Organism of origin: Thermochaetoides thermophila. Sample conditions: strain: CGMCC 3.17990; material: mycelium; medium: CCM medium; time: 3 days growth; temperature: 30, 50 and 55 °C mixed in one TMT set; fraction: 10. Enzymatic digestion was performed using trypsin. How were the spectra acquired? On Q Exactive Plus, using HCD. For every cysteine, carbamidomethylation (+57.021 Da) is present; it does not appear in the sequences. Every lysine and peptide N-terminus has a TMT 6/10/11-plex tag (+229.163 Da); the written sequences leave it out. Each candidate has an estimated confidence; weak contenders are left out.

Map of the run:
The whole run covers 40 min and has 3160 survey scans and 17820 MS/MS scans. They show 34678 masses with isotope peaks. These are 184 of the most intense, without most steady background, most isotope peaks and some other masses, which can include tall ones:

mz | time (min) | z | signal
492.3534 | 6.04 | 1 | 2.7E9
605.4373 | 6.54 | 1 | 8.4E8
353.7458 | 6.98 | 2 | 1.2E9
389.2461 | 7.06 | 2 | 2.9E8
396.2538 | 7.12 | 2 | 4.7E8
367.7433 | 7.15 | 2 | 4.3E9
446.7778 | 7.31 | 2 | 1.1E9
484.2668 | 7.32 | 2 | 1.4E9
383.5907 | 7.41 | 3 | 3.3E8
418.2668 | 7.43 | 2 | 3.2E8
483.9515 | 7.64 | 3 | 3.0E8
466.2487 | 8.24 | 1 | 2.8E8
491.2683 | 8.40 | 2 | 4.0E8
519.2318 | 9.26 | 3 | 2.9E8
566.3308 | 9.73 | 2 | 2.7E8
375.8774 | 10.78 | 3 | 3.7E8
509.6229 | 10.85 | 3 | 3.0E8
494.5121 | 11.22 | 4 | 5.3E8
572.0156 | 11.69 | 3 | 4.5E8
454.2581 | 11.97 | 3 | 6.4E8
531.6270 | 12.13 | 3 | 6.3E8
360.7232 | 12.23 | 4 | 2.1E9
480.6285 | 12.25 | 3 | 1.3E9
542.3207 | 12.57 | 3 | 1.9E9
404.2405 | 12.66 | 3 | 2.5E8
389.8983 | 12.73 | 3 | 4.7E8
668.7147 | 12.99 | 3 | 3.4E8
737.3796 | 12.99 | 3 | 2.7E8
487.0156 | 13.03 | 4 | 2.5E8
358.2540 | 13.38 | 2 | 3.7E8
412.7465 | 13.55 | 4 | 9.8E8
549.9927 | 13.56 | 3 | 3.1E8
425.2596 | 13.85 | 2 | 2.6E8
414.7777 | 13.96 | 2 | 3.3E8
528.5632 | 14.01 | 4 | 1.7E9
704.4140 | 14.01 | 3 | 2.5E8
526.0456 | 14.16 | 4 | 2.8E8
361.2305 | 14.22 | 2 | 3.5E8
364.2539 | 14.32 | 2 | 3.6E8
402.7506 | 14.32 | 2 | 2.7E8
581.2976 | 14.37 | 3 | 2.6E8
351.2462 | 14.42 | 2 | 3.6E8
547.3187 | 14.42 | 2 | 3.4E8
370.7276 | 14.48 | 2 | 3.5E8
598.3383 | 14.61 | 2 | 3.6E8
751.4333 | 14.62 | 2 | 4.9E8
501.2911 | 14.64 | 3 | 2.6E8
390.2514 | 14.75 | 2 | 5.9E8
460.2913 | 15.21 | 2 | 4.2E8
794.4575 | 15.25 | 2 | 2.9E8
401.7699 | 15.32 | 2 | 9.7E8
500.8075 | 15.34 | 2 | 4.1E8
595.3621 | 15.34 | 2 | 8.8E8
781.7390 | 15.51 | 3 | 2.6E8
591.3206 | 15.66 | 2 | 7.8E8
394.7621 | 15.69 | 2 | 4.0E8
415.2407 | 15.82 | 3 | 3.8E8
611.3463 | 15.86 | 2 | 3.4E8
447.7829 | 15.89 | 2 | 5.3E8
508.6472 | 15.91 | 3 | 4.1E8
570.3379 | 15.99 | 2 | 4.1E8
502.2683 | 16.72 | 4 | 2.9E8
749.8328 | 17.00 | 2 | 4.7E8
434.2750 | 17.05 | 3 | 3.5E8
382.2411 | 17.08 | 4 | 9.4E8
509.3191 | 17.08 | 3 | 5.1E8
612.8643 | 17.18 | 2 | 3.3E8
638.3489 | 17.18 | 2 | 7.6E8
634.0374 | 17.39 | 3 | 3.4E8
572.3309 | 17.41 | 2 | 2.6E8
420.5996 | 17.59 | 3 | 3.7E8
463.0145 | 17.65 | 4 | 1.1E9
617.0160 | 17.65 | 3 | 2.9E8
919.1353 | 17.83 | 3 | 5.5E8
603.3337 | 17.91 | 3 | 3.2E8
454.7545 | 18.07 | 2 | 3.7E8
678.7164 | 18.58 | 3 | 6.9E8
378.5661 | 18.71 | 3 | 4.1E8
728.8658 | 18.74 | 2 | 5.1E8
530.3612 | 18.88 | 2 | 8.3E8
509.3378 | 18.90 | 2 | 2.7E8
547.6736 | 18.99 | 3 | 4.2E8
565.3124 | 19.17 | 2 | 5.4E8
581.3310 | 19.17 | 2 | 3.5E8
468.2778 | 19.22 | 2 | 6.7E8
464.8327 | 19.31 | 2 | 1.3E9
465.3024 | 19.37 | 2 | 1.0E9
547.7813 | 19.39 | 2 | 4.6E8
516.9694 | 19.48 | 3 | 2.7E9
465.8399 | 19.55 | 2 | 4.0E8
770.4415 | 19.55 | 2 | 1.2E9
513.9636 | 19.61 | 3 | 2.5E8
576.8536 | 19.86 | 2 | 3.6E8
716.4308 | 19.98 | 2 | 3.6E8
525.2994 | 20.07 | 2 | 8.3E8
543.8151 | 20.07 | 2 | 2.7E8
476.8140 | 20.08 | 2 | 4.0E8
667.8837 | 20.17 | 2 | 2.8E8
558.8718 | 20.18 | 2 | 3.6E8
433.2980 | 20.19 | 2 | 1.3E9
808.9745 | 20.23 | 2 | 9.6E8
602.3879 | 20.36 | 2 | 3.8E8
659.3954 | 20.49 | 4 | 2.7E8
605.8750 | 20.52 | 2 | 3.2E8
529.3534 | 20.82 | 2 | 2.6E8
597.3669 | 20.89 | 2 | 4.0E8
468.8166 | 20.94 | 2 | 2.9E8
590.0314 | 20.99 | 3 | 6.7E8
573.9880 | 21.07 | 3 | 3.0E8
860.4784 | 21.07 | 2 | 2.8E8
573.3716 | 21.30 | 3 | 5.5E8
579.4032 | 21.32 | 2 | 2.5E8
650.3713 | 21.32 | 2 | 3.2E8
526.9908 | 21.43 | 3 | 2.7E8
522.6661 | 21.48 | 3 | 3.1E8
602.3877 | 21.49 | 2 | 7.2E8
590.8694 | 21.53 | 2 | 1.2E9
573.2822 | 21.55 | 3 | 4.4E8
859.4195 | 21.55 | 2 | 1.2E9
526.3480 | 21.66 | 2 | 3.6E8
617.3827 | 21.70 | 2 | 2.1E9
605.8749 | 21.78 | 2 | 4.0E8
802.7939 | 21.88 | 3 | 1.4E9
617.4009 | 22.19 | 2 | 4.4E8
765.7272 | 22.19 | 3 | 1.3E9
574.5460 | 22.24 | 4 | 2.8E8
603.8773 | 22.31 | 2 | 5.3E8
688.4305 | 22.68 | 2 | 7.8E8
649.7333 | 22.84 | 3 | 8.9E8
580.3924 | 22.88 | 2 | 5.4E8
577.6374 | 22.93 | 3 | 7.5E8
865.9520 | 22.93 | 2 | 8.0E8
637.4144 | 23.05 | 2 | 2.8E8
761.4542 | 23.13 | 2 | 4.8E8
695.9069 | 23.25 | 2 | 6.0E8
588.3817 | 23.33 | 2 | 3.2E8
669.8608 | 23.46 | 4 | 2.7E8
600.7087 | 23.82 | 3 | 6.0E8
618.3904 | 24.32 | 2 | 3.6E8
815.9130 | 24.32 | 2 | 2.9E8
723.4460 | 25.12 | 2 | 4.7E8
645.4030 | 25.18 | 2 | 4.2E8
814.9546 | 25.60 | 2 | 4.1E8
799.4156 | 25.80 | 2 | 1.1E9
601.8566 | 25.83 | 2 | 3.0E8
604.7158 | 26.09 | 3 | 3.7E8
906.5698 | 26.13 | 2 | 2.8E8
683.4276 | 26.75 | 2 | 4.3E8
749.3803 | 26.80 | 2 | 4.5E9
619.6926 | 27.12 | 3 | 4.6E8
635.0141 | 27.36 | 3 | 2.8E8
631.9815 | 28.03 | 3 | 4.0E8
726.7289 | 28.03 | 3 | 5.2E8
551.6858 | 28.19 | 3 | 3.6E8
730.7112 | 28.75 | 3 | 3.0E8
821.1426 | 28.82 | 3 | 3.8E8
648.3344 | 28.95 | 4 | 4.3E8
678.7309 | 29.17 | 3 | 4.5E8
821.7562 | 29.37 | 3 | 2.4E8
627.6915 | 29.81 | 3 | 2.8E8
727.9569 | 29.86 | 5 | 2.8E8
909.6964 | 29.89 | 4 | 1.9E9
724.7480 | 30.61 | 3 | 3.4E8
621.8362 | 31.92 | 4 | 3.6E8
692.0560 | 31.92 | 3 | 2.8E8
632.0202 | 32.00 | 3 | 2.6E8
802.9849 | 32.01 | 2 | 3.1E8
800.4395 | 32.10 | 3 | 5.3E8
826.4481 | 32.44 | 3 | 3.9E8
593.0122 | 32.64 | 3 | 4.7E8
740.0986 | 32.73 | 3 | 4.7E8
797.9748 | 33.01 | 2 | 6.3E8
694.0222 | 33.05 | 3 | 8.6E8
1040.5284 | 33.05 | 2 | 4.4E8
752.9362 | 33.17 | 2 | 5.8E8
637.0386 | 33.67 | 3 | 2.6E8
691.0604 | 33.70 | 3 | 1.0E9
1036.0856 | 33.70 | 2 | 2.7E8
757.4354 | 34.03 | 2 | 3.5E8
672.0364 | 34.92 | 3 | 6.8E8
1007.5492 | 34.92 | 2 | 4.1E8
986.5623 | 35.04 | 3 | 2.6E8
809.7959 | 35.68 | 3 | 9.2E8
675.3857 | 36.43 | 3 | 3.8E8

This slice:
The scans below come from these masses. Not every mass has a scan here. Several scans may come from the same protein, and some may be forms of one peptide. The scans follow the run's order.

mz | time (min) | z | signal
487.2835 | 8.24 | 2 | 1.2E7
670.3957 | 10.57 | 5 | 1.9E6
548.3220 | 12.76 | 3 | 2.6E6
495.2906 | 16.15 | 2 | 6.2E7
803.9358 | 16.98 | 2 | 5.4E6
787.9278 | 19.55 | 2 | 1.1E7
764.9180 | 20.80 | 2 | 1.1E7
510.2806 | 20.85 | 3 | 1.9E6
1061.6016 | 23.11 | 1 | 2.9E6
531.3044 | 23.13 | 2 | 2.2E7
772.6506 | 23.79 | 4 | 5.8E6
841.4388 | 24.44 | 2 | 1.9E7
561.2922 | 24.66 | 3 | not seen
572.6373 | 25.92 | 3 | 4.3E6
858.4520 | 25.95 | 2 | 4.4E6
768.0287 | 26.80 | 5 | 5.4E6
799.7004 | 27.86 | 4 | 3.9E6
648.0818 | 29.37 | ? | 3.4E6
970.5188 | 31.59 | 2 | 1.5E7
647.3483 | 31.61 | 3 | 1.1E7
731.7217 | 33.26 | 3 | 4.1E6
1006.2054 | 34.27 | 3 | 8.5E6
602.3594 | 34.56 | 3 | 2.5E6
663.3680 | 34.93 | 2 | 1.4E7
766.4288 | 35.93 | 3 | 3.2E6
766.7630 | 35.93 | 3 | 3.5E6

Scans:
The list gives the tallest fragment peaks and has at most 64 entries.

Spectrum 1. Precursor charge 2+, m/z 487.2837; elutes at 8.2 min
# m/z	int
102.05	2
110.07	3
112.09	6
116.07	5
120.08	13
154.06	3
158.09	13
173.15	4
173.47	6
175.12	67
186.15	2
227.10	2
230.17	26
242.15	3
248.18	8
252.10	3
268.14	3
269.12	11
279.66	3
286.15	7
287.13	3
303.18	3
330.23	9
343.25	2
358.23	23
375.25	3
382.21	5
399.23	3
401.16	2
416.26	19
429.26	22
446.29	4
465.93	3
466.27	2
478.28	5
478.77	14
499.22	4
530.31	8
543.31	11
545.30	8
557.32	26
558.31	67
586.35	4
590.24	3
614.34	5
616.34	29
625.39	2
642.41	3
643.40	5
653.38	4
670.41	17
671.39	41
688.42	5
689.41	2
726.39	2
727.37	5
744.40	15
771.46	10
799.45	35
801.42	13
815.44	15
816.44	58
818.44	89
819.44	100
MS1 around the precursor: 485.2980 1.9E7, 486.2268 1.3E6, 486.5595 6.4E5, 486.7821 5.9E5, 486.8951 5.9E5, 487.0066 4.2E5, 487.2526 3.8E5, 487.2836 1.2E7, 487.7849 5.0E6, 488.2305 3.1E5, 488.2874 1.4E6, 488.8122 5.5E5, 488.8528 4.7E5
Annotation: nothing assigned
Top hit: unknown

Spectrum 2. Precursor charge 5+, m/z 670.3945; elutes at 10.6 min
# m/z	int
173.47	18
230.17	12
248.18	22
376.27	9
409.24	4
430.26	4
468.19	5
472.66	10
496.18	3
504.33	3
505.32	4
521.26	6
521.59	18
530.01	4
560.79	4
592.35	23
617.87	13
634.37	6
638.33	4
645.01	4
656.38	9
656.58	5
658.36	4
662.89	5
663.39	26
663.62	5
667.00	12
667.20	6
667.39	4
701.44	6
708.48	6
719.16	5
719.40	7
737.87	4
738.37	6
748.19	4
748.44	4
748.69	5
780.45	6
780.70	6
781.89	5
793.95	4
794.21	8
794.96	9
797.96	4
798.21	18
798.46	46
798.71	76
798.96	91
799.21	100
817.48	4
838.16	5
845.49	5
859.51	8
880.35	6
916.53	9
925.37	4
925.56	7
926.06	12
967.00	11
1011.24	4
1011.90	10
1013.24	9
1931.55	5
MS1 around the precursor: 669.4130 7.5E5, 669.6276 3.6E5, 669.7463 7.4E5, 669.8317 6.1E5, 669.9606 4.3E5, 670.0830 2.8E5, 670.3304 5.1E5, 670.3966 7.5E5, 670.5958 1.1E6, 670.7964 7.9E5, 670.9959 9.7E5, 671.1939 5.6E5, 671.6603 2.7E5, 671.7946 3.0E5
Annotation: nothing assigned
Top hit: no peptide assigned

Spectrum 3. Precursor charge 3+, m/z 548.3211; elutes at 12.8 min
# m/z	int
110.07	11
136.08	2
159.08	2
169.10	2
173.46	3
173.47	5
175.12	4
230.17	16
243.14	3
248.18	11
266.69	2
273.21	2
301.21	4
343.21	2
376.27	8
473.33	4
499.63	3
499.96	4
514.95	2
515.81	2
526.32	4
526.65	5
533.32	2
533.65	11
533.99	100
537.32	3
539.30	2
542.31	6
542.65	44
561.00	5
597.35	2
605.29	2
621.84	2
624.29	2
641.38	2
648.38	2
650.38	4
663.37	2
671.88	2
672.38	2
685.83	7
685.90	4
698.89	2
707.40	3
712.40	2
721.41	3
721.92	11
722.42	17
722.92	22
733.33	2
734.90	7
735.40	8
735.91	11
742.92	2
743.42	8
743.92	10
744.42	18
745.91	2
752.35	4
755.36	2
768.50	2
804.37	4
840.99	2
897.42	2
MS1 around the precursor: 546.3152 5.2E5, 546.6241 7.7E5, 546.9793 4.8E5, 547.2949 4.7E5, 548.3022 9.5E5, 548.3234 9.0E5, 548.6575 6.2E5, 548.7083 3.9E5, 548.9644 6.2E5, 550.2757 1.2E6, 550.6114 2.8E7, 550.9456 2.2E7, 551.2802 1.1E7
Annotation: nothing assigned
Top hit: unknown

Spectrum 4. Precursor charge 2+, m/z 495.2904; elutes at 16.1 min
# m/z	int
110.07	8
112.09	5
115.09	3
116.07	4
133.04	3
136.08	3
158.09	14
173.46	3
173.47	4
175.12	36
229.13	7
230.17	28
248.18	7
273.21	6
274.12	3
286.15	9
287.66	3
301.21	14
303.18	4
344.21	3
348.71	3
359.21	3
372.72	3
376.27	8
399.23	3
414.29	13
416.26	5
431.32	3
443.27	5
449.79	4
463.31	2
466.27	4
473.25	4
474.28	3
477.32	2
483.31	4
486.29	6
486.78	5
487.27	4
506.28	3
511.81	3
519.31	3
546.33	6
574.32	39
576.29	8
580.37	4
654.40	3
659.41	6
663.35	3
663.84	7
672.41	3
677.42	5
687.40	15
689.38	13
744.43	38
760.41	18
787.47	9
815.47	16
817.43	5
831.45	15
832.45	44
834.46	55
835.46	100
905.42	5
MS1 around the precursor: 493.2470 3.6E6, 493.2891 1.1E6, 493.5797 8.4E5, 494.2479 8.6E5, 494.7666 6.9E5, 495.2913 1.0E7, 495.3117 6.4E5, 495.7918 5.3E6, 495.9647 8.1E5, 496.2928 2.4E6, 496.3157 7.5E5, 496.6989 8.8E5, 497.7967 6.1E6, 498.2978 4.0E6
Annotation: [(175.12, "y1"), (303.18, "y3"), (416.26, "y4"), (576.29, "y5"), (689.38, "y6"), (301.21, "b1"), (414.29, "b2"), (574.32, "b3"), (687.40, "b4"), (744.43, "b5"), (815.47, "b6"), (158.09, "y1-NH3"), (229.13, "y2-NH3"), (286.15, "y3-NH3"), (399.23, "y4-NH3"), (273.21, "a1"), (546.33, "a3"), (659.41, "a4"), (787.47, "a6"), (486.29, "prec-H2O 2+"), (486.78, "prec-NH3 2+"), (112.09, "immonium R-NH3"), (133.04, "immonium C(cam)"), (230.17, "whole tag")]
Top hit: ALCLGAR
Certainty: very high
Alternatives: -
Protein: L-lactate dehydrogenase (cytochrome) (CTHT_0032370, G0S561, Chaetomium thermophilum)

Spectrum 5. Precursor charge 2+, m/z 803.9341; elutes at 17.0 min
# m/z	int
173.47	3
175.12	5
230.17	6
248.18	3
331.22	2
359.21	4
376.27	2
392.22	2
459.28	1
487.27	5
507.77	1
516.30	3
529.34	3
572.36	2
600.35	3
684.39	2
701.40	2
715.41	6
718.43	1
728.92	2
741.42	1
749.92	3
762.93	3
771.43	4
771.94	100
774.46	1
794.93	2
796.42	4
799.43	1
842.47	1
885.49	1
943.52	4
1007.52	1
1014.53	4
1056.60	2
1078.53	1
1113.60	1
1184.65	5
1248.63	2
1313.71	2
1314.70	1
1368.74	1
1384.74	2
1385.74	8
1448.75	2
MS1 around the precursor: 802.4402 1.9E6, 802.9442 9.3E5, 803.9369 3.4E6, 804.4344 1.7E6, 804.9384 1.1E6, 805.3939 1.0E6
Annotation: [(175.12, "y1"), (529.34, "y5"), (1007.52, "y9"), (359.21, "b1"), (487.27, "b2"), (600.35, "b3"), (701.40, "b4"), (1078.53, "b7"), (1248.63, "b9"), (741.42, "y7-CH4SO"), (842.47, "y8-CH4SO"), (943.52, "y9-CH4SO"), (1056.60, "y10-CH4SO"), (885.49, "b6-CH4SO"), (1014.53, "b7-CH4SO"), (1113.60, "b8-CH4SO"), (331.22, "a1"), (459.28, "a2"), (572.36, "a3"), (771.94, "prec-CH4SO 2+"), (794.93, "prec-H2O 2+"), (230.17, "whole tag")]
Top hit: EQITTM[Oxidation]EVAIAR
Certainty: very high
Alternatives: -
Protein: Prefoldin subunit 3 (CTHT_0016360, G0S287, Chaetomium thermophilum)

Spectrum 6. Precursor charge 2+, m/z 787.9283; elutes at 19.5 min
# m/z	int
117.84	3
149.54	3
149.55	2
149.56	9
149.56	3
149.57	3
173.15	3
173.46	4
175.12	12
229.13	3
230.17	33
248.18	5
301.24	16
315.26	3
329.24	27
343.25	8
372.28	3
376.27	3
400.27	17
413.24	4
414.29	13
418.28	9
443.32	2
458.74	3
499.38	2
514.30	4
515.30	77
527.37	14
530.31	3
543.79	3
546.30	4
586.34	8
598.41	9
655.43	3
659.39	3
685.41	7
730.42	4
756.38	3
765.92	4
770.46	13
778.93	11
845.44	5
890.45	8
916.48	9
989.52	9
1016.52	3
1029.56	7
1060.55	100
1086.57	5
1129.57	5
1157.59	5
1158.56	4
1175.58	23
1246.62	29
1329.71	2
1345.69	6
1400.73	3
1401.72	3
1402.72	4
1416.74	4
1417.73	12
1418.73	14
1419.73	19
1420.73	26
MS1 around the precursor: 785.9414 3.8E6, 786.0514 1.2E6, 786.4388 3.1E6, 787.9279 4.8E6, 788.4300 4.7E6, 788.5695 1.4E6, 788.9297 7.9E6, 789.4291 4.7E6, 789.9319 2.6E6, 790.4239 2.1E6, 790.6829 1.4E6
Annotation: [(175.12, "y1"), (546.30, "y6"), (659.39, "y7"), (730.42, "y8"), (890.45, "y9"), (989.52, "y10"), (1060.55, "y11"), (1175.58, "y12"), (1246.62, "y13"), (329.24, "b1"), (400.27, "b2"), (515.30, "b3"), (586.34, "b4"), (685.41, "b5"), (845.44, "b6"), (916.48, "b7"), (1029.56, "b8"), (1329.71, "b12"), (1400.73, "b13"), (229.13, "y2-NH3"), (1158.56, "y12-NH3"), (301.24, "a1"), (372.28, "a2"), (778.93, "prec-H2O 2+"), (230.17, "whole tag")]
Top hit: VAN[Deamidated]AVCALGATAAR
Certainty: very high
Alternatives: -
Protein: Adenylosuccinate lyase (CTHT_0024020, G0S543, Chaetomium thermophilum)

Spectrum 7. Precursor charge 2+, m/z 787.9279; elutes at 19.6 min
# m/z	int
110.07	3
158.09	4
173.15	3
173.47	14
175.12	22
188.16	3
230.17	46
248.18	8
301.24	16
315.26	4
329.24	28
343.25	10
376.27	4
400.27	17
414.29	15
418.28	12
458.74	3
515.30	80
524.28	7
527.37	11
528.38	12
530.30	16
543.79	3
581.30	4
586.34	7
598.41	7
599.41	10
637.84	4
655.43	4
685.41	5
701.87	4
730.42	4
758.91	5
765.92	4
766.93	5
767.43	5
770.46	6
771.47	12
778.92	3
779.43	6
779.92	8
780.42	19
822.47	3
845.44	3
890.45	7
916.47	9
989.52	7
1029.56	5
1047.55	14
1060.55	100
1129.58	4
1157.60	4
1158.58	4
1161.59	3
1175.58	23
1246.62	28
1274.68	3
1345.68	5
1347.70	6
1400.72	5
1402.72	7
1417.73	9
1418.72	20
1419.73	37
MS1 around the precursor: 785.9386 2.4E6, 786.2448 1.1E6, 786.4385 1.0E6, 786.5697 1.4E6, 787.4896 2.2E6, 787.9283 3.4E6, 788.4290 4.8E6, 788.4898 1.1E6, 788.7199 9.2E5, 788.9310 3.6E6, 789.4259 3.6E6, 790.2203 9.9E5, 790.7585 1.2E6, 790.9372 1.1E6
Same precursor as scan 6 and at about the same time. Recurring here: that scan's b8, y1, y8, y9, y10, y11, y12 and y13.
Annotation: [(175.12, "y1"), (730.42, "y8"), (890.45, "y9"), (989.52, "y10"), (1060.55, "y11"), (1175.58, "y12"), (1246.62, "y13"), (329.24, "b1"), (400.27, "b2"), (515.30, "b3"), (586.34, "b4"), (685.41, "b5"), (845.44, "b6"), (916.47, "b7"), (1029.56, "b8"), (158.09, "y1-NH3"), (301.24, "a1"), (778.92, "prec-H2O 2+"), (230.17, "whole tag"), (779.43, "prec-H2O 2+ iso1")]
Top hit: VAN[Deamidated]AVCALGATAAR
Certainty: very high
Alternatives: -
Protein: Adenylosuccinate lyase (CTHT_0024020, G0S543, Chaetomium thermophilum)

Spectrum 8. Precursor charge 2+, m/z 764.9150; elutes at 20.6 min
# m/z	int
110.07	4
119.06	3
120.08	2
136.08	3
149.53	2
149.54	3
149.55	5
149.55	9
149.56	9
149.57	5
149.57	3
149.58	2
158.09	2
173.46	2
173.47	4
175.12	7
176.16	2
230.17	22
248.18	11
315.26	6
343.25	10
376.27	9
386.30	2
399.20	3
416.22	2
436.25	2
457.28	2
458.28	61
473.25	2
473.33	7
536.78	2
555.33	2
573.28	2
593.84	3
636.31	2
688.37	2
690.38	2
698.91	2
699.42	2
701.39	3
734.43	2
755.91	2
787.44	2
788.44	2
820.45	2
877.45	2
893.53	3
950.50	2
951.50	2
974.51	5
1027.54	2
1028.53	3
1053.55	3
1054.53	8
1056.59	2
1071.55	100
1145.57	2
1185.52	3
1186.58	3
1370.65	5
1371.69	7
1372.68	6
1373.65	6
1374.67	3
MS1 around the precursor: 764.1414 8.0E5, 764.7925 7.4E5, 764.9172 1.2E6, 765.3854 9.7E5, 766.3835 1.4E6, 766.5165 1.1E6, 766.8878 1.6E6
Annotation: [(175.12, "y1"), (416.22, "y4"), (473.25, "y5"), (636.31, "y6"), (877.45, "y8"), (974.51, "y9"), (1071.55, "y10"), (1186.58, "y11"), (343.25, "b1"), (458.28, "b2"), (555.33, "b3"), (893.53, "b6"), (1056.59, "b7"), (158.09, "y1-NH3"), (399.20, "y4-NH3"), (1053.55, "y10-H2O"), (1054.53, "y10-NH3"), (315.26, "a1"), (755.91, "prec-H2O 2+"), (436.25, "int(PPLQ)"), (136.08, "immonium Y"), (230.17, "whole tag")]
Top hit: LDPPLQYGPGSR
Certainty: very high
Alternatives: -
Protein: TAP42-like protein (CTHT_0032550, G0S579, Chaetomium thermophilum)

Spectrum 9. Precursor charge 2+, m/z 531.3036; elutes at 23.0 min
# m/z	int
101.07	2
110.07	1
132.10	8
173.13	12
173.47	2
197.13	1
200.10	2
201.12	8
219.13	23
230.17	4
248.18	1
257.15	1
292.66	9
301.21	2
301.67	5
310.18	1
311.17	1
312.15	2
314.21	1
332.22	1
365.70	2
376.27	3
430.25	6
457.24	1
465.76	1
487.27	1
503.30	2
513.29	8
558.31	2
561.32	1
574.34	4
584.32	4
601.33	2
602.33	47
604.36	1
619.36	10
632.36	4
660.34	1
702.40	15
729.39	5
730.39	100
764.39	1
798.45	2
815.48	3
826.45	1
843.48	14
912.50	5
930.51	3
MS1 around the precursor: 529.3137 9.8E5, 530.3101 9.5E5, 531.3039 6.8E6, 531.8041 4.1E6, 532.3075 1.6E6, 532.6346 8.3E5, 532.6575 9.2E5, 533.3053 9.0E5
Annotation: [(132.10, "y1"), (219.13, "y2"), (332.22, "y3"), (632.36, "y6"), (301.21, "b1"), (430.25, "b2"), (602.33, "b4"), (730.39, "b5"), (843.48, "b6"), (930.51, "b7"), (201.12, "y2-H2O"), (314.21, "y3-H2O"), (513.29, "b3-H2O"), (584.32, "b4-H2O"), (826.45, "b6-NH3"), (912.50, "b7-H2O"), (503.30, "a3"), (574.34, "a4"), (702.40, "a5"), (815.48, "a6"), (200.10, "int(AQ)"), (101.07, "immonium Q"), (230.17, "whole tag")]
Top hit: AETAQLSI
Certainty: very high
Alternatives: -
Protein: Adenylosuccinate lyase (CTHT_0024020, G0S543, Chaetomium thermophilum)

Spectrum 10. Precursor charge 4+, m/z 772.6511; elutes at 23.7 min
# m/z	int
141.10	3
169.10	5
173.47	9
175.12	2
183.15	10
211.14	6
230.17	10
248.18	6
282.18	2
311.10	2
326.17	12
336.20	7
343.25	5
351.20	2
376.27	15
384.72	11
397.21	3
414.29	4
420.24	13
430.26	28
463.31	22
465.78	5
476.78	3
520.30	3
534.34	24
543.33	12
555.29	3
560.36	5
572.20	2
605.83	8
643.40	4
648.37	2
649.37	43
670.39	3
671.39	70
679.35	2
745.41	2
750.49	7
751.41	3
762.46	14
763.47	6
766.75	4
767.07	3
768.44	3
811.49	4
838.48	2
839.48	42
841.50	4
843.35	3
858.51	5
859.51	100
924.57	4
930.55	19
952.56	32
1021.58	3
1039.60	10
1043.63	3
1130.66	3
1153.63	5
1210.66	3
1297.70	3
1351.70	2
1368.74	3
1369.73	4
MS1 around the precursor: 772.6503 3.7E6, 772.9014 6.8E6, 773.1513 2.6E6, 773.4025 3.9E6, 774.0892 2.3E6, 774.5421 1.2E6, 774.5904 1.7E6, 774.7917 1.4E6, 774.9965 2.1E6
Annotation: [(376.27, "y1"), (463.31, "y2"), (534.34, "y3"), (649.37, "y4"), (762.46, "y5"), (859.51, "y6"), (430.26, "y6 2+"), (930.55, "y7"), (465.78, "y7 2+"), (1043.63, "y8"), (1130.66, "y9"), (343.25, "b1"), (414.29, "b2"), (543.33, "b3"), (671.39, "b4"), (768.44, "b5"), (839.48, "b6"), (952.56, "b7"), (1039.60, "b8"), (1153.63, "b9"), (1210.66, "b10"), (1297.70, "b11"), (1368.74, "b12"), (841.50, "y6-H2O"), (751.41, "b5-NH3"), (1021.58, "b8-H2O"), (1351.70, "b12-NH3"), (643.40, "a4"), (811.49, "a6"), (924.57, "a7"), (141.10, "int(PA-CO)"), (169.10, "int(PA)"), (183.15, "int(PL-CO)"), (211.14, "int(PL)"), (282.18, "int(PAL)"), (326.17, "int(PLD)"), (397.21, "int(APLD)"), (230.17, "whole tag")]
Top hit: IAEQPALSNGSANGTGN[Deamidated]GSSLAPLDASK at M+1
Certainty: low
Alternatives: IAEQPALSNGSAN[Deamidated]GTGNGSSLAPLDASK at M+1 (low)
Protein: Branched-chain-amino-acid aminotransferase (CTHT_0062930, G0SE93, Chaetomium thermophilum)

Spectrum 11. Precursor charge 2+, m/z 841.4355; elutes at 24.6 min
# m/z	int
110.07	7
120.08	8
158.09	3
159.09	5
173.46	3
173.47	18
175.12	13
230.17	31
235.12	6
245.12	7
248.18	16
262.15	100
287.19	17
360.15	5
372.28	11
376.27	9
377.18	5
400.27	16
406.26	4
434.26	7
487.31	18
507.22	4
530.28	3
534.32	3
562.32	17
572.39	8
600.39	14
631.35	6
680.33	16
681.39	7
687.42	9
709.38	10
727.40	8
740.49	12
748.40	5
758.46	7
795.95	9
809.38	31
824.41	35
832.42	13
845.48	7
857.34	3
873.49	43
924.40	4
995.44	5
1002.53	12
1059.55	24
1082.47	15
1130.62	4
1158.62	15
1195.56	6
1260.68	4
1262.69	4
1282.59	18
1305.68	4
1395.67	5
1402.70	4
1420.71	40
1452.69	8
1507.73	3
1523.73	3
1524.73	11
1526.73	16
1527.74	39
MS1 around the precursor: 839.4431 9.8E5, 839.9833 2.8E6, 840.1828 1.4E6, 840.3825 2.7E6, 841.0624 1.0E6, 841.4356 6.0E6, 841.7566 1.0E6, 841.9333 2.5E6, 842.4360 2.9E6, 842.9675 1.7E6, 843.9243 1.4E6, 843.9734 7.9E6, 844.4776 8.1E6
Annotation: [(175.12, "y1"), (262.15, "y2"), (377.18, "y3"), (680.33, "y6"), (809.38, "y7"), (924.40, "y8"), (995.44, "y9"), (1082.47, "y10"), (1195.56, "y11"), (1282.59, "y12"), (1395.67, "y13"), (287.19, "b1"), (400.27, "b2"), (487.31, "b3"), (600.39, "b4"), (687.42, "b5"), (758.46, "b6"), (873.49, "b7"), (1002.53, "b8"), (1059.55, "b9"), (1158.62, "b10"), (1305.68, "b11"), (1420.71, "b12"), (158.09, "y1-NH3"), (245.12, "y2-NH3"), (360.15, "y3-NH3"), (507.22, "y4-NH3"), (1402.70, "b12-H2O"), (372.28, "a2"), (572.39, "a4"), (1130.62, "a10"), (832.42, "prec-H2O 2+"), (120.08, "immonium F"), (230.17, "whole tag")]
Top hit: GISISADEGVFDSR
Certainty: very high
Alternatives: -
Protein: Uncharacterized protein (CTHT_0054660, G0SBS9, Chaetomium thermophilum)

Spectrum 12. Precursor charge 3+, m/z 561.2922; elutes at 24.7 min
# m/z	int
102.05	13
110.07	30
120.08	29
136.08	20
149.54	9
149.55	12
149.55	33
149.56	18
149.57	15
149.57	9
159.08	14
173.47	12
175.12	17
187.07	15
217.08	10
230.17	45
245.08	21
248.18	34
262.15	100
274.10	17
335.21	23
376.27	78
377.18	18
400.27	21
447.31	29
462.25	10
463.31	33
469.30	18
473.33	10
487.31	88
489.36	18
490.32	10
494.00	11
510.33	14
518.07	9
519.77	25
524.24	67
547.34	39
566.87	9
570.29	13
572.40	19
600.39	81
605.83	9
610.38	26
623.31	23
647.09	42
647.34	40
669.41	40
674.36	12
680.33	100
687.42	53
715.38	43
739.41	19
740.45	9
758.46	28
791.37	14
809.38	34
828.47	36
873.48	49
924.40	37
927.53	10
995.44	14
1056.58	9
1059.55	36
Same neutral mass as scan 11, in a different charge state and at about the same time. Recurring here: that scan's b9, y1, y2, y3, y6, y7, y8 and y9.
Annotation: [(175.12, "y1"), (262.15, "y2"), (377.18, "y3"), (524.24, "y4"), (623.31, "y5"), (680.33, "y6"), (809.38, "y7"), (924.40, "y8"), (995.44, "y9"), (400.27, "b2"), (487.31, "b3"), (600.39, "b4"), (687.42, "b5"), (758.46, "b6"), (873.48, "b7"), (1059.55, "b9"), (791.37, "y7-H2O"), (469.30, "b3-H2O"), (669.41, "b5-H2O"), (740.45, "b6-H2O"), (572.40, "a4"), (159.08, "int(SA)"), (187.07, "int(AD)"), (217.08, "int(DE-CO)"), (245.08, "int(DE)"), (274.10, "int(SAD)"), (102.05, "immonium E"), (120.08, "immonium F"), (230.17, "whole tag")]
Top hit: GISISADEGVFDSR
Certainty: very high
Alternatives: -
Protein: Uncharacterized protein (CTHT_0054660, G0SBS9, Chaetomium thermophilum)

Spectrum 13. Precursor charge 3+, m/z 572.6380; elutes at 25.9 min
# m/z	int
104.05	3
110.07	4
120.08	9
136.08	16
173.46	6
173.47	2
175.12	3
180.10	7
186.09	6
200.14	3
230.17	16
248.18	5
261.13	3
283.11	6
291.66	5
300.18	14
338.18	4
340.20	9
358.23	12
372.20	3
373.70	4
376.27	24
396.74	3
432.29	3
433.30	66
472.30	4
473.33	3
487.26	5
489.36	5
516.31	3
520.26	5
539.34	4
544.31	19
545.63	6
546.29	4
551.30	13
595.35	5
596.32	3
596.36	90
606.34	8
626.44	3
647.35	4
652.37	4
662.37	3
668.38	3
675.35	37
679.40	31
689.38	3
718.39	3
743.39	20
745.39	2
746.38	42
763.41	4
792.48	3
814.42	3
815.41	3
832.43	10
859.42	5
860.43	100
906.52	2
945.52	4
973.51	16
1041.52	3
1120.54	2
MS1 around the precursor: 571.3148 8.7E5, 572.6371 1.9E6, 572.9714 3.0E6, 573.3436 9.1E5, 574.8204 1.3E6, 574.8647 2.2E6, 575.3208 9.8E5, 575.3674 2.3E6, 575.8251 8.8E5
Annotation: [(376.27, "y1"), (433.30, "y2"), (596.36, "y3"), (743.39, "y4"), (372.20, "y4 2+"), (358.23, "b1"), (544.31, "b2"), (675.35, "b3"), (746.38, "b4"), (860.43, "b5"), (973.51, "b6"), (1120.54, "b7"), (679.40, "y4-CH4SO"), (340.20, "y4-CH4SO 2+"), (792.48, "y5-CH4SO"), (906.52, "y6-CH4SO"), (516.31, "a2"), (647.35, "a3"), (718.39, "a4"), (832.43, "a5"), (945.52, "a6"), (551.30, "prec-CH4SO 3+"), (186.09, "int(AN)"), (261.13, "int(IM[Oxidation])"), (104.05, "immonium M"), (136.08, "immonium Y"), (230.17, "whole tag")]
Top hit: QWMANIM[Oxidation]YGK
Certainty: very high
Alternatives: -
Protein: Branched-chain-amino-acid aminotransferase (CTHT_0062930, G0SE93, Chaetomium thermophilum)

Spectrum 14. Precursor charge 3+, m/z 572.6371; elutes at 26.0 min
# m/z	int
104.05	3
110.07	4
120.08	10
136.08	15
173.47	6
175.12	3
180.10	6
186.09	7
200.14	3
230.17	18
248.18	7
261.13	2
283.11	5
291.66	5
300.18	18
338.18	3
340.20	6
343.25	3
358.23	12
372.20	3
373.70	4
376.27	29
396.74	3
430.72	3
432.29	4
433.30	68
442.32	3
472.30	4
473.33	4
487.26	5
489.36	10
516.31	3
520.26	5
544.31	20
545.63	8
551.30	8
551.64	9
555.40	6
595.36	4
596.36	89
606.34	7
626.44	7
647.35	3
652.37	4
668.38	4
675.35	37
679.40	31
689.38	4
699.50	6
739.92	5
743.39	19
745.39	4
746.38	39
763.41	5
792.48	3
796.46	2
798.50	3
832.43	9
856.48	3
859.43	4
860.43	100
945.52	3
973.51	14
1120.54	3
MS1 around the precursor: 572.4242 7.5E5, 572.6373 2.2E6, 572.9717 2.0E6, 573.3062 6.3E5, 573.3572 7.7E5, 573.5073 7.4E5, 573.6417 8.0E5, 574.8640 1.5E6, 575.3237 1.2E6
The same precursor as scan 13 and at about the same time. Recurring here: scan 13's b5, b6, b7, y1, y2, y3, y4 and y4 2+.
Annotation: [(376.27, "y1"), (433.30, "y2"), (596.36, "y3"), (743.39, "y4"), (372.20, "y4 2+"), (856.48, "y5"), (358.23, "b1"), (544.31, "b2"), (675.35, "b3"), (746.38, "b4"), (860.43, "b5"), (973.51, "b6"), (1120.54, "b7"), (679.40, "y4-CH4SO"), (340.20, "y4-CH4SO 2+"), (792.48, "y5-CH4SO"), (516.31, "a2"), (647.35, "a3"), (832.43, "a5"), (945.52, "a6"), (551.30, "prec-CH4SO 3+"), (186.09, "int(AN)"), (261.13, "int(IM[Oxidation])"), (104.05, "immonium M"), (136.08, "immonium Y"), (230.17, "whole tag"), (551.64, "prec-CH4SO 3+ iso1")]
Top hit: QWMANIM[Oxidation]YGK
Certainty: very high
Alternatives: -
Protein: Branched-chain-amino-acid aminotransferase (CTHT_0062930, G0SE93, Chaetomium thermophilum)

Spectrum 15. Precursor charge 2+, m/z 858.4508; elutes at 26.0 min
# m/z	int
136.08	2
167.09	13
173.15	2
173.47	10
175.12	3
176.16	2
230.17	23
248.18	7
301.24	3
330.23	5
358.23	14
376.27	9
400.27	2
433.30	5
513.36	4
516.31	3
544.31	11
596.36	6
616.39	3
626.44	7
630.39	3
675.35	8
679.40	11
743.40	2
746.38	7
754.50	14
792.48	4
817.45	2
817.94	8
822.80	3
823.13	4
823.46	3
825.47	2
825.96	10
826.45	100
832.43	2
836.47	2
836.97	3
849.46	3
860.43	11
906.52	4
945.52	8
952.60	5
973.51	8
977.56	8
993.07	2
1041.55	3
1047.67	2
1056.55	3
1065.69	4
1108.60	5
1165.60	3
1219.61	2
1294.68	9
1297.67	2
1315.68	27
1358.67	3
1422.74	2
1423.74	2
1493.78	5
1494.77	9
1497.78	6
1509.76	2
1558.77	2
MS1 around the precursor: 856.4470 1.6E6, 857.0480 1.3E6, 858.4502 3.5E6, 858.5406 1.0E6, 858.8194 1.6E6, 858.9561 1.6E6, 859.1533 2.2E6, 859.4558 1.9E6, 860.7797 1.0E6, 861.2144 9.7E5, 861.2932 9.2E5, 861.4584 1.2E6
Same neutral mass as scan 14, in a different charge state and at about the same time. Recurring here: scan 14's b3, b4, b5, b6, y1, y2, y3 and y4.
Annotation: [(376.27, "y1"), (433.30, "y2"), (596.36, "y3"), (743.40, "y4"), (1041.55, "y7"), (1358.67, "y9"), (358.23, "b1"), (544.31, "b2"), (675.35, "b3"), (746.38, "b4"), (860.43, "b5"), (973.51, "b6"), (679.40, "y4-CH4SO"), (792.48, "y5-CH4SO"), (906.52, "y6-CH4SO"), (977.56, "y7-CH4SO"), (1108.60, "y8-CH4SO"), (1294.68, "y9-CH4SO"), (1056.55, "b7-CH4SO"), (1219.61, "b8-CH4SO"), (330.23, "a1"), (516.31, "a2"), (832.43, "a5"), (945.52, "a6"), (826.45, "prec-CH4SO 2+"), (136.08, "immonium Y"), (230.17, "whole tag")]
Top hit: QWMANIM[Oxidation]YGK
Certainty: very high
Alternatives: -
Protein: Branched-chain-amino-acid aminotransferase (CTHT_0062930, G0SE93, Chaetomium thermophilum)

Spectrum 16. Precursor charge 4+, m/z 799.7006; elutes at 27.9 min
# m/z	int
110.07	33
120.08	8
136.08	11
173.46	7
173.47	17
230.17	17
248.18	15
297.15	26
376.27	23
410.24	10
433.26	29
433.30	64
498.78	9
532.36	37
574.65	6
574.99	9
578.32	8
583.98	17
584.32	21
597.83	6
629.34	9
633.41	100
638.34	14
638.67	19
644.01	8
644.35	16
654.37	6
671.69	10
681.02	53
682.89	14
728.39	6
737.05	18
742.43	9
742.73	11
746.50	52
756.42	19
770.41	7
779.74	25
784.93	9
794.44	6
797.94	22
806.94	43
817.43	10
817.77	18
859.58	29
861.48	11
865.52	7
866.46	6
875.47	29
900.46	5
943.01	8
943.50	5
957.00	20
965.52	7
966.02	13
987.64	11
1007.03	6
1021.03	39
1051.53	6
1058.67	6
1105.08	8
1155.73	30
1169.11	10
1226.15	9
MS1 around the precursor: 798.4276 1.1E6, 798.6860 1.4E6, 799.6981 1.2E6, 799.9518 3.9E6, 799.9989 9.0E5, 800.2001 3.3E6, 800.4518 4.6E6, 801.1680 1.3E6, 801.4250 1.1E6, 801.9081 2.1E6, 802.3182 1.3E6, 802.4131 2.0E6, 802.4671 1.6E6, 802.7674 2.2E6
Annotation: [(376.27, "y1"), (433.30, "y2"), (532.36, "y3"), (633.41, "y4"), (746.50, "y5"), (859.58, "y6"), (987.64, "y7"), (1058.67, "y8"), (1155.73, "y9"), (865.52, "b3"), (433.26, "b3 2+"), (498.78, "b4 2+"), (597.83, "b6 2+"), (654.37, "b7 2+"), (682.89, "b8 2+"), (756.42, "b9 2+"), (806.94, "b10 2+"), (875.47, "b11 2+"), (583.98, "b11 3+"), (957.00, "b12 2+"), (638.34, "b12 3+"), (1021.03, "b13 2+"), (681.02, "b13 3+"), (1105.08, "b15 2+"), (737.05, "b15 3+"), (1169.11, "b16 2+"), (779.74, "b16 3+"), (817.43, "b17 3+"), (797.94, "b10-H2O 2+"), (866.46, "b11-H2O 2+"), (297.15, "int(QPA)"), (410.24, "int(PAQL)"), (110.07, "immonium H"), (120.08, "immonium F"), (136.08, "immonium Y"), (230.17, "whole tag"), (584.32, "b11 3+ iso1"), (638.67, "b12 3+ iso1"), (817.77, "b17 3+ iso1")]
Top hit: YKDMPTLGFTHYQPAQLITVGK
Certainty: very high
Alternatives: -
Protein: Adenylosuccinate lyase (CTHT_0024020, G0S543, Chaetomium thermophilum)

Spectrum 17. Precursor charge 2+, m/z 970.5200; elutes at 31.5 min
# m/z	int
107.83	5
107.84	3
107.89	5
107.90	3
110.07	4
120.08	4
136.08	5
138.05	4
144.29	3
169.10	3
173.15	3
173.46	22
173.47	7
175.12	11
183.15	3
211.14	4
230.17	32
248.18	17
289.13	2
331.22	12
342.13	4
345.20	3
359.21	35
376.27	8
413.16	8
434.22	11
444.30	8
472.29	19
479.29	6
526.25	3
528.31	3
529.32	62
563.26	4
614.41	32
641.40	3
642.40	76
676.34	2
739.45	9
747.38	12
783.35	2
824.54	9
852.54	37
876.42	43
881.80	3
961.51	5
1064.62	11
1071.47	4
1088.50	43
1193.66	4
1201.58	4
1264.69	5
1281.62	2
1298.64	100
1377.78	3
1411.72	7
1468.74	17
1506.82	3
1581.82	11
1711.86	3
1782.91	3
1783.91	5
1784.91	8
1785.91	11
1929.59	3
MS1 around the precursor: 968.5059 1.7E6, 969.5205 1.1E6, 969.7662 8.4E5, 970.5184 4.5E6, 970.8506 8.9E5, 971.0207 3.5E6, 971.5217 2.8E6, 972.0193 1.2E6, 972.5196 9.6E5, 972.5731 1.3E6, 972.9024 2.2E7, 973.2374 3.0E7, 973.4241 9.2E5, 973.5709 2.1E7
Annotation: [(175.12, "y1"), (434.22, "y3"), (563.26, "y4"), (676.34, "y5"), (747.38, "y6"), (876.42, "y7"), (1088.50, "y9"), (1201.58, "y10"), (1298.64, "y11"), (1411.72, "y12"), (1468.74, "y13"), (1581.82, "y14"), (359.21, "b1"), (472.29, "b2"), (529.32, "b3"), (642.40, "b4"), (739.45, "b5"), (852.54, "b6"), (1064.62, "b8"), (1193.66, "b9"), (1264.69, "b10"), (1377.78, "b11"), (1506.82, "b12"), (289.13, "y2-NH3"), (1071.47, "y9-NH3"), (1281.62, "y11-NH3"), (331.22, "a1"), (444.30, "a2"), (614.41, "a4"), (824.54, "a6"), (961.51, "prec-H2O 2+"), (183.15, "int(LP-CO)"), (211.14, "int(LP)"), (342.13, "int(PDE)"), (413.16, "int(PDEA)"), (526.25, "int(PDEAI)"), (230.17, "whole tag")]
Top hit: ELGLPIPDEAIEQMR
Certainty: very high
Alternatives: -
Protein: Adenylosuccinate lyase (CTHT_0024020, G0S543, Chaetomium thermophilum)

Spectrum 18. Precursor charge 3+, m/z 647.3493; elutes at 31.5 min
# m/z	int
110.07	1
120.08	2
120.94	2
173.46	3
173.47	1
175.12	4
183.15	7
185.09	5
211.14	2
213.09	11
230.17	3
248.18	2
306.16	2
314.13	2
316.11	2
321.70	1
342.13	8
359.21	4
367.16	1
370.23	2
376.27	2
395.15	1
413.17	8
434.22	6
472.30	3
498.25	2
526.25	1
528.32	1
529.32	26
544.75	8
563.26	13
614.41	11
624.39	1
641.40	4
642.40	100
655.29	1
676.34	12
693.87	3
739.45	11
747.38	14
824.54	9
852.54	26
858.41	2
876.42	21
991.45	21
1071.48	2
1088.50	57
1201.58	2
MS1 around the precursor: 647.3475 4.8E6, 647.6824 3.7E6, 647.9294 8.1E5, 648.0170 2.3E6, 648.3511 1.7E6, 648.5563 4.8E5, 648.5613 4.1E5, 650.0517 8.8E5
Same neutral mass as scan 17, at another charge and at about the same time. Shared peaks include that scan's y1, y3, y4, y5, y6, y7, y9 and y10.
Annotation: [(175.12, "y1"), (306.16, "y2"), (434.22, "y3"), (563.26, "y4"), (676.34, "y5"), (747.38, "y6"), (876.42, "y7"), (991.45, "y8"), (1088.50, "y9"), (544.75, "y9 2+"), (1201.58, "y10"), (359.21, "b1"), (472.30, "b2"), (529.32, "b3"), (642.40, "b4"), (739.45, "b5"), (852.54, "b6"), (858.41, "y7-H2O"), (1071.48, "y9-NH3"), (624.39, "b4-H2O"), (614.41, "a4"), (824.54, "a6"), (183.15, "int(LP-CO)"), (185.09, "int(PD-CO)"), (211.14, "int(LP)"), (213.09, "int(PD)"), (316.11, "int(DEA)"), (342.13, "int(PDE)"), (413.17, "int(PDEA)"), (526.25, "int(PDEAI)"), (655.29, "int(PDEAIE)"), (230.17, "whole tag")]
Top hit: ELGLPIPDEAIEQMR
Certainty: very high
Alternatives: -
Protein: Adenylosuccinate lyase (CTHT_0024020, G0S543, Chaetomium thermophilum)

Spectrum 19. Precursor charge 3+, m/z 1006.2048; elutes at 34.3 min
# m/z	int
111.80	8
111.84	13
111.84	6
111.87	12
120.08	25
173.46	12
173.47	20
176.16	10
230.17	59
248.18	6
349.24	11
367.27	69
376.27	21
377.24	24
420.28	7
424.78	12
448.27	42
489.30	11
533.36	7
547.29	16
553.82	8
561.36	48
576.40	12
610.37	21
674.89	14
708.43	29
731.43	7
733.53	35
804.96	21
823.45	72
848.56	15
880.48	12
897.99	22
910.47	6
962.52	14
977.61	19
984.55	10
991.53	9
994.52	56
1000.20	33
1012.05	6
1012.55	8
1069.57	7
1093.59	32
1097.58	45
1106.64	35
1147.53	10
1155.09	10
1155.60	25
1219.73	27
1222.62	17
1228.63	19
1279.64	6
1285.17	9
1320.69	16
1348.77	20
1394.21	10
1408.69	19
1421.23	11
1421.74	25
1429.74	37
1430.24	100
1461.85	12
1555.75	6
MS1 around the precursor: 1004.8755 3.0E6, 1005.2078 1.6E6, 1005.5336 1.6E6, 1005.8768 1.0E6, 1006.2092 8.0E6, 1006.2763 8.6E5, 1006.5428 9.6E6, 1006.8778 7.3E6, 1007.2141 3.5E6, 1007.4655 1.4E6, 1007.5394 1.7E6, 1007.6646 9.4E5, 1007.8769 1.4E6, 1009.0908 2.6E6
Annotation: nothing assigned
Top hit: unknown

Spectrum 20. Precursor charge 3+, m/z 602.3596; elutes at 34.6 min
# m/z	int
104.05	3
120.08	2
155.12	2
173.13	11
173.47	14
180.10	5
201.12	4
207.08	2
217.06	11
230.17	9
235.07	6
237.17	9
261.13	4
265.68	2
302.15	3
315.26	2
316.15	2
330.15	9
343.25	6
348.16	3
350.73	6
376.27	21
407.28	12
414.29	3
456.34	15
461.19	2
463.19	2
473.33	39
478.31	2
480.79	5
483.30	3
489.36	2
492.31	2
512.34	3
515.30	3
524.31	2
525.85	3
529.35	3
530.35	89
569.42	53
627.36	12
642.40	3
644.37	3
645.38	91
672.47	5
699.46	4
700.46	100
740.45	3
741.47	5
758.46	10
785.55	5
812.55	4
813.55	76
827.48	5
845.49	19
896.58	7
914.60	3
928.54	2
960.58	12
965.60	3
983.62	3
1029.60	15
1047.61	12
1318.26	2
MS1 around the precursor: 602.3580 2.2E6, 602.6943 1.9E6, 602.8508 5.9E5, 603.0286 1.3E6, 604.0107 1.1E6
Annotation: [(376.27, "y1"), (473.33, "y2"), (237.17, "y2 2+"), (530.35, "y3"), (265.68, "y3 2+"), (645.38, "y4"), (758.46, "y5"), (845.49, "y6"), (343.25, "b1"), (456.34, "b2"), (569.42, "b3"), (700.46, "b4"), (813.55, "b5"), (960.58, "b6"), (1047.61, "b7"), (512.34, "y3-H2O"), (627.36, "y4-H2O"), (740.45, "y5-H2O"), (827.48, "y6-H2O"), (896.58, "b6-CH4SO"), (983.62, "b7-CH4SO"), (1029.60, "b7-H2O"), (315.26, "a1"), (672.47, "a4"), (785.55, "a5"), (173.13, "int(SI-CO)"), (201.12, "int(SI)"), (207.08, "int(M[Oxidation]S-CO)"), (217.06, "int(M[Oxidation]S-H2O)"), (235.07, "int(M[Oxidation]S)"), (261.13, "int(LM[Oxidation])"), (316.15, "int(SID)"), (330.15, "int(LM[Oxidation]S-H2O)"), (348.16, "int(LM[Oxidation]S)"), (463.19, "int(M[Oxidation]SID)"), (104.05, "immonium M"), (230.17, "whole tag")]
Top hit: LIIMLM[Oxidation]SIDGPK
Certainty: very high
Alternatives: -
Protein: Branched-chain-amino-acid aminotransferase (CTHT_0062930, G0SE93, Chaetomium thermophilum)

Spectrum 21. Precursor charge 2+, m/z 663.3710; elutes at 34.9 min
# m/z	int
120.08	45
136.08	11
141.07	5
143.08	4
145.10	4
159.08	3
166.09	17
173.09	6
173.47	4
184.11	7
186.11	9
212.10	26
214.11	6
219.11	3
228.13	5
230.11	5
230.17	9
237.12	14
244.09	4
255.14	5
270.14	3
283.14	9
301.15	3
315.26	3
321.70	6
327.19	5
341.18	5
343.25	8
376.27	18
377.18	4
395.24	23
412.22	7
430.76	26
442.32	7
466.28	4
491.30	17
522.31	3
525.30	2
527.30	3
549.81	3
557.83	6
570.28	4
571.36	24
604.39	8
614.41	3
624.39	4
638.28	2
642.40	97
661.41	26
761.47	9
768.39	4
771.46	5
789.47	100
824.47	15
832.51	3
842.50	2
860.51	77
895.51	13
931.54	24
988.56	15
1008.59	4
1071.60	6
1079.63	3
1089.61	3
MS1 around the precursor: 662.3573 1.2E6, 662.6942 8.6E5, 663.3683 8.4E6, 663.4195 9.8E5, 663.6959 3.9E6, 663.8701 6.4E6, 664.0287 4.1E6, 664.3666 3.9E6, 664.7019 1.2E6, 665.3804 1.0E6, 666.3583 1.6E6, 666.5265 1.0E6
Annotation: [(166.09, "y1"), (237.12, "y2"), (343.25, "b1"), (442.32, "b2"), (571.36, "b3"), (642.40, "b4"), (789.47, "b5"), (860.51, "b6"), (931.54, "b7"), (988.56, "b8"), (1089.61, "b9"), (219.11, "y2-H2O"), (377.18, "y4-H2O"), (624.39, "b4-H2O"), (771.46, "b5-H2O"), (842.50, "b6-H2O"), (1071.60, "b9-H2O"), (315.26, "a1"), (614.41, "a4"), (761.47, "a5"), (832.51, "a6"), (141.07, "int(GT-H2O)"), (143.08, "int(AA)"), (145.10, "int(TA-CO)"), (159.08, "int(GT)"), (173.09, "int(TA)"), (212.10, "int(AGT-H2O)"), (230.11, "int(AGT)"), (301.15, "int(AAGT)"), (120.08, "immonium F"), (230.17, "whole tag")]
Top hit: IVEAFAAGTAF
Certainty: high
Alternatives: -
Protein: Branched-chain-amino-acid aminotransferase (CTHT_0062930, G0SE93, Chaetomium thermophilum)

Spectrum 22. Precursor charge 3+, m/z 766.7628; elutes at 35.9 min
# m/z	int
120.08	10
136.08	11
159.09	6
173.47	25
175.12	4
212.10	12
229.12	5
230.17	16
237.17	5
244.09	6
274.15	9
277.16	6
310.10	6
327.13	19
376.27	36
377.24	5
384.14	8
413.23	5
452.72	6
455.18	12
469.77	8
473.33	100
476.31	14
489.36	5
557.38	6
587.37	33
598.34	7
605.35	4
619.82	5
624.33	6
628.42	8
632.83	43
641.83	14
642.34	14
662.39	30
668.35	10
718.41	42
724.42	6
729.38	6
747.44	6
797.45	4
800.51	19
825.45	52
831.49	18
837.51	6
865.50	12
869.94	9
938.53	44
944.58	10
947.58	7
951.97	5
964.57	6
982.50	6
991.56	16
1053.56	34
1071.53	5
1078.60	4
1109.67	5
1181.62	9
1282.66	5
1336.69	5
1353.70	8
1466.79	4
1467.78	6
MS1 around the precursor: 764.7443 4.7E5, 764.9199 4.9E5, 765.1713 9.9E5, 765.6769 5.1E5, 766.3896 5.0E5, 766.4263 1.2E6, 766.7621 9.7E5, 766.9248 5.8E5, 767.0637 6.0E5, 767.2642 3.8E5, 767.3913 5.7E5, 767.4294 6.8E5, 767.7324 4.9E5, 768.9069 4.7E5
Annotation: [(376.27, "y1"), (473.33, "y2"), (237.17, "y2 2+"), (587.37, "y3"), (718.41, "y4"), (831.49, "y5"), (944.58, "y6"), (377.24, "b1"), (476.31, "b2"), (662.39, "b3"), (825.45, "b4"), (938.53, "b5"), (1053.56, "b6"), (1181.62, "b7"), (1282.66, "b8"), (1353.70, "b9"), (1466.79, "b10"), (1336.69, "b9-NH3"), (797.45, "a4"), (212.10, "int(NP)"), (229.12, "int(LD)"), (244.09, "int(DQ)"), (120.08, "immonium F"), (136.08, "immonium Y"), (159.09, "immonium W"), (230.17, "whole tag"), (1467.78, "b10 iso1")]
Top hit: FVWYLDQTALIMNPK at M+1
Certainty: very high
Alternatives: -
Protein: Alpha-1,2-galactosyltransferase-like protein (CTHT_0007880, G0RZW6, Chaetomium thermophilum)

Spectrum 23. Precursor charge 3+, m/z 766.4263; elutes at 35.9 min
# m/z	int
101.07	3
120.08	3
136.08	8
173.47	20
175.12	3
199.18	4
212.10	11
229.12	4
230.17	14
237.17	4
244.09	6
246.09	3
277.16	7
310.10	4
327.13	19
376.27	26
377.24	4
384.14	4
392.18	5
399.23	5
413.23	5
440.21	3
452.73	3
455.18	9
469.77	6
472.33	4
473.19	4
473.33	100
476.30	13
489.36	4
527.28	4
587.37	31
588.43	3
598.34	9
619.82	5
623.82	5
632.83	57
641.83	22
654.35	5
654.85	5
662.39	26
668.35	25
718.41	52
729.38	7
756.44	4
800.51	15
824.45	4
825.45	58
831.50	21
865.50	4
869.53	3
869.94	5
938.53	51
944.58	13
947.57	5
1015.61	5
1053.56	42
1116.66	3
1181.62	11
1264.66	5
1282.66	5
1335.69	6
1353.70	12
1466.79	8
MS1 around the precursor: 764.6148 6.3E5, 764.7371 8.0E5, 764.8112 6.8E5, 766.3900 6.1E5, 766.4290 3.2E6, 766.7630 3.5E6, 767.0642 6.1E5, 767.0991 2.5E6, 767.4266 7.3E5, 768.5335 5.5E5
Annotation: [(376.27, "y1"), (473.33, "y2"), (237.17, "y2 2+"), (587.37, "y3"), (718.41, "y4"), (831.50, "y5"), (944.58, "y6"), (1015.61, "y7"), (1116.66, "y8"), (377.24, "b1"), (476.30, "b2"), (662.39, "b3"), (825.45, "b4"), (938.53, "b5"), (1053.56, "b6"), (1181.62, "b7"), (1282.66, "b8"), (1353.70, "b9"), (1466.79, "b10"), (1264.66, "b8-H2O"), (1335.69, "b9-H2O"), (212.10, "int(NP)"), (229.12, "int(LD)"), (244.09, "int(DQ)"), (246.09, "int(MN)"), (392.18, "int(YLD)"), (101.07, "immonium Q"), (120.08, "immonium F"), (136.08, "immonium Y"), (230.17, "whole tag")]
Top hit: FVWYLDQTALIMNPK
Certainty: very high
Alternatives: -
Protein: Alpha-1,2-galactosyltransferase-like protein (CTHT_0007880, G0RZW6, Chaetomium thermophilum)

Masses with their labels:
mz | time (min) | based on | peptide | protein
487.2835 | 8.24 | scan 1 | unknown | -
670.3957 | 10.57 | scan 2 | unknown | -
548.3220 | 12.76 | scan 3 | unknown | -
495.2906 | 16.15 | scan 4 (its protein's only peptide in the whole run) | ALCLGAR | L-lactate dehydrogenase (cytochrome) (G0S561) (rests on one peptide)
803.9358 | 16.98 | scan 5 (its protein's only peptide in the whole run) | EQITTM[Oxidation]EVAIAR | Prefoldin subunit 3 (G0S287) (rests on one peptide)
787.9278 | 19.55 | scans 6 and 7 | VAN[Deamidated]AVCALGATAAR | Adenylosuccinate lyase (G0S543)
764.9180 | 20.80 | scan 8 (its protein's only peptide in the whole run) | LDPPLQYGPGSR | TAP42-like protein (G0S579) (rests on one peptide)
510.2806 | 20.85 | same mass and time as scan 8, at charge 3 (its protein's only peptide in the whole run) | LDPPLQYGPGSR | TAP42-like protein (G0S579) (rests on one peptide)
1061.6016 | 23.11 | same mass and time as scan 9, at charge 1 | AETAQLSI | Adenylosuccinate lyase (G0S543)
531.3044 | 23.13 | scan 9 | AETAQLSI | Adenylosuccinate lyase (G0S543)
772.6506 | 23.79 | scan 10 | IAEQPALSNGSANGTGN[Deamidated]GSSLAPLDASK at M+1 (uncertain) | Branched-chain-amino-acid aminotransferase (G0SE93)
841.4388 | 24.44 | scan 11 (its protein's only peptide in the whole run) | GISISADEGVFDSR | Uncharacterized protein (G0SBS9) (rests on one peptide)
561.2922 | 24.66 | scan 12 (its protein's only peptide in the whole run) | GISISADEGVFDSR | Uncharacterized protein (G0SBS9) (rests on one peptide)
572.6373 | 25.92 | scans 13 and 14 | QWMANIM[Oxidation]YGK | Branched-chain-amino-acid aminotransferase (G0SE93)
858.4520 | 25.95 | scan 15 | QWMANIM[Oxidation]YGK | Branched-chain-amino-acid aminotransferase (G0SE93)
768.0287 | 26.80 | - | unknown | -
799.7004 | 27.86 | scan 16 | YKDMPTLGFTHYQPAQLITVGK | Adenylosuccinate lyase (G0S543)
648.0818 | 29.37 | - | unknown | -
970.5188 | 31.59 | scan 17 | ELGLPIPDEAIEQMR | Adenylosuccinate lyase (G0S543)
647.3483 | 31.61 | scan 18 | ELGLPIPDEAIEQMR | Adenylosuccinate lyase (G0S543)
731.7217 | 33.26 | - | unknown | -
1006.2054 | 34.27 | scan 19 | unknown | -
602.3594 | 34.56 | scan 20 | LIIMLM[Oxidation]SIDGPK | Branched-chain-amino-acid aminotransferase (G0SE93)
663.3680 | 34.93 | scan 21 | IVEAFAAGTAF | Branched-chain-amino-acid aminotransferase (G0SE93)
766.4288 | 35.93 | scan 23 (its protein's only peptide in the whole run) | FVWYLDQTALIMNPK | Alpha-1,2-galactosyltransferase-like protein (G0RZW6) (rests on one peptide)
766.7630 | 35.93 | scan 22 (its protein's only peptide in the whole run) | FVWYLDQTALIMNPK at M+1 | Alpha-1,2-galactosyltransferase-like protein (G0RZW6) (rests on one peptide)

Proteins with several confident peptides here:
- Scans 6, 7, 9, 16, 17 and 18: 4 peptides of Adenylosuccinate lyase (CTHT_0024020, G0S543, Chaetomium thermophilum). These scans cover residues 46-60, 145-166, 247-260 and 475-482 of its 482 residues.
- Scans 10, 13, 14, 15, 20 and 21: 4 peptides of Branched-chain-amino-acid aminotransferase (CTHT_0062930, G0SE93, Chaetomium thermophilum). These scans cover residues 20-47, 161-172, 350-360 and 393-402 of its 415 residues.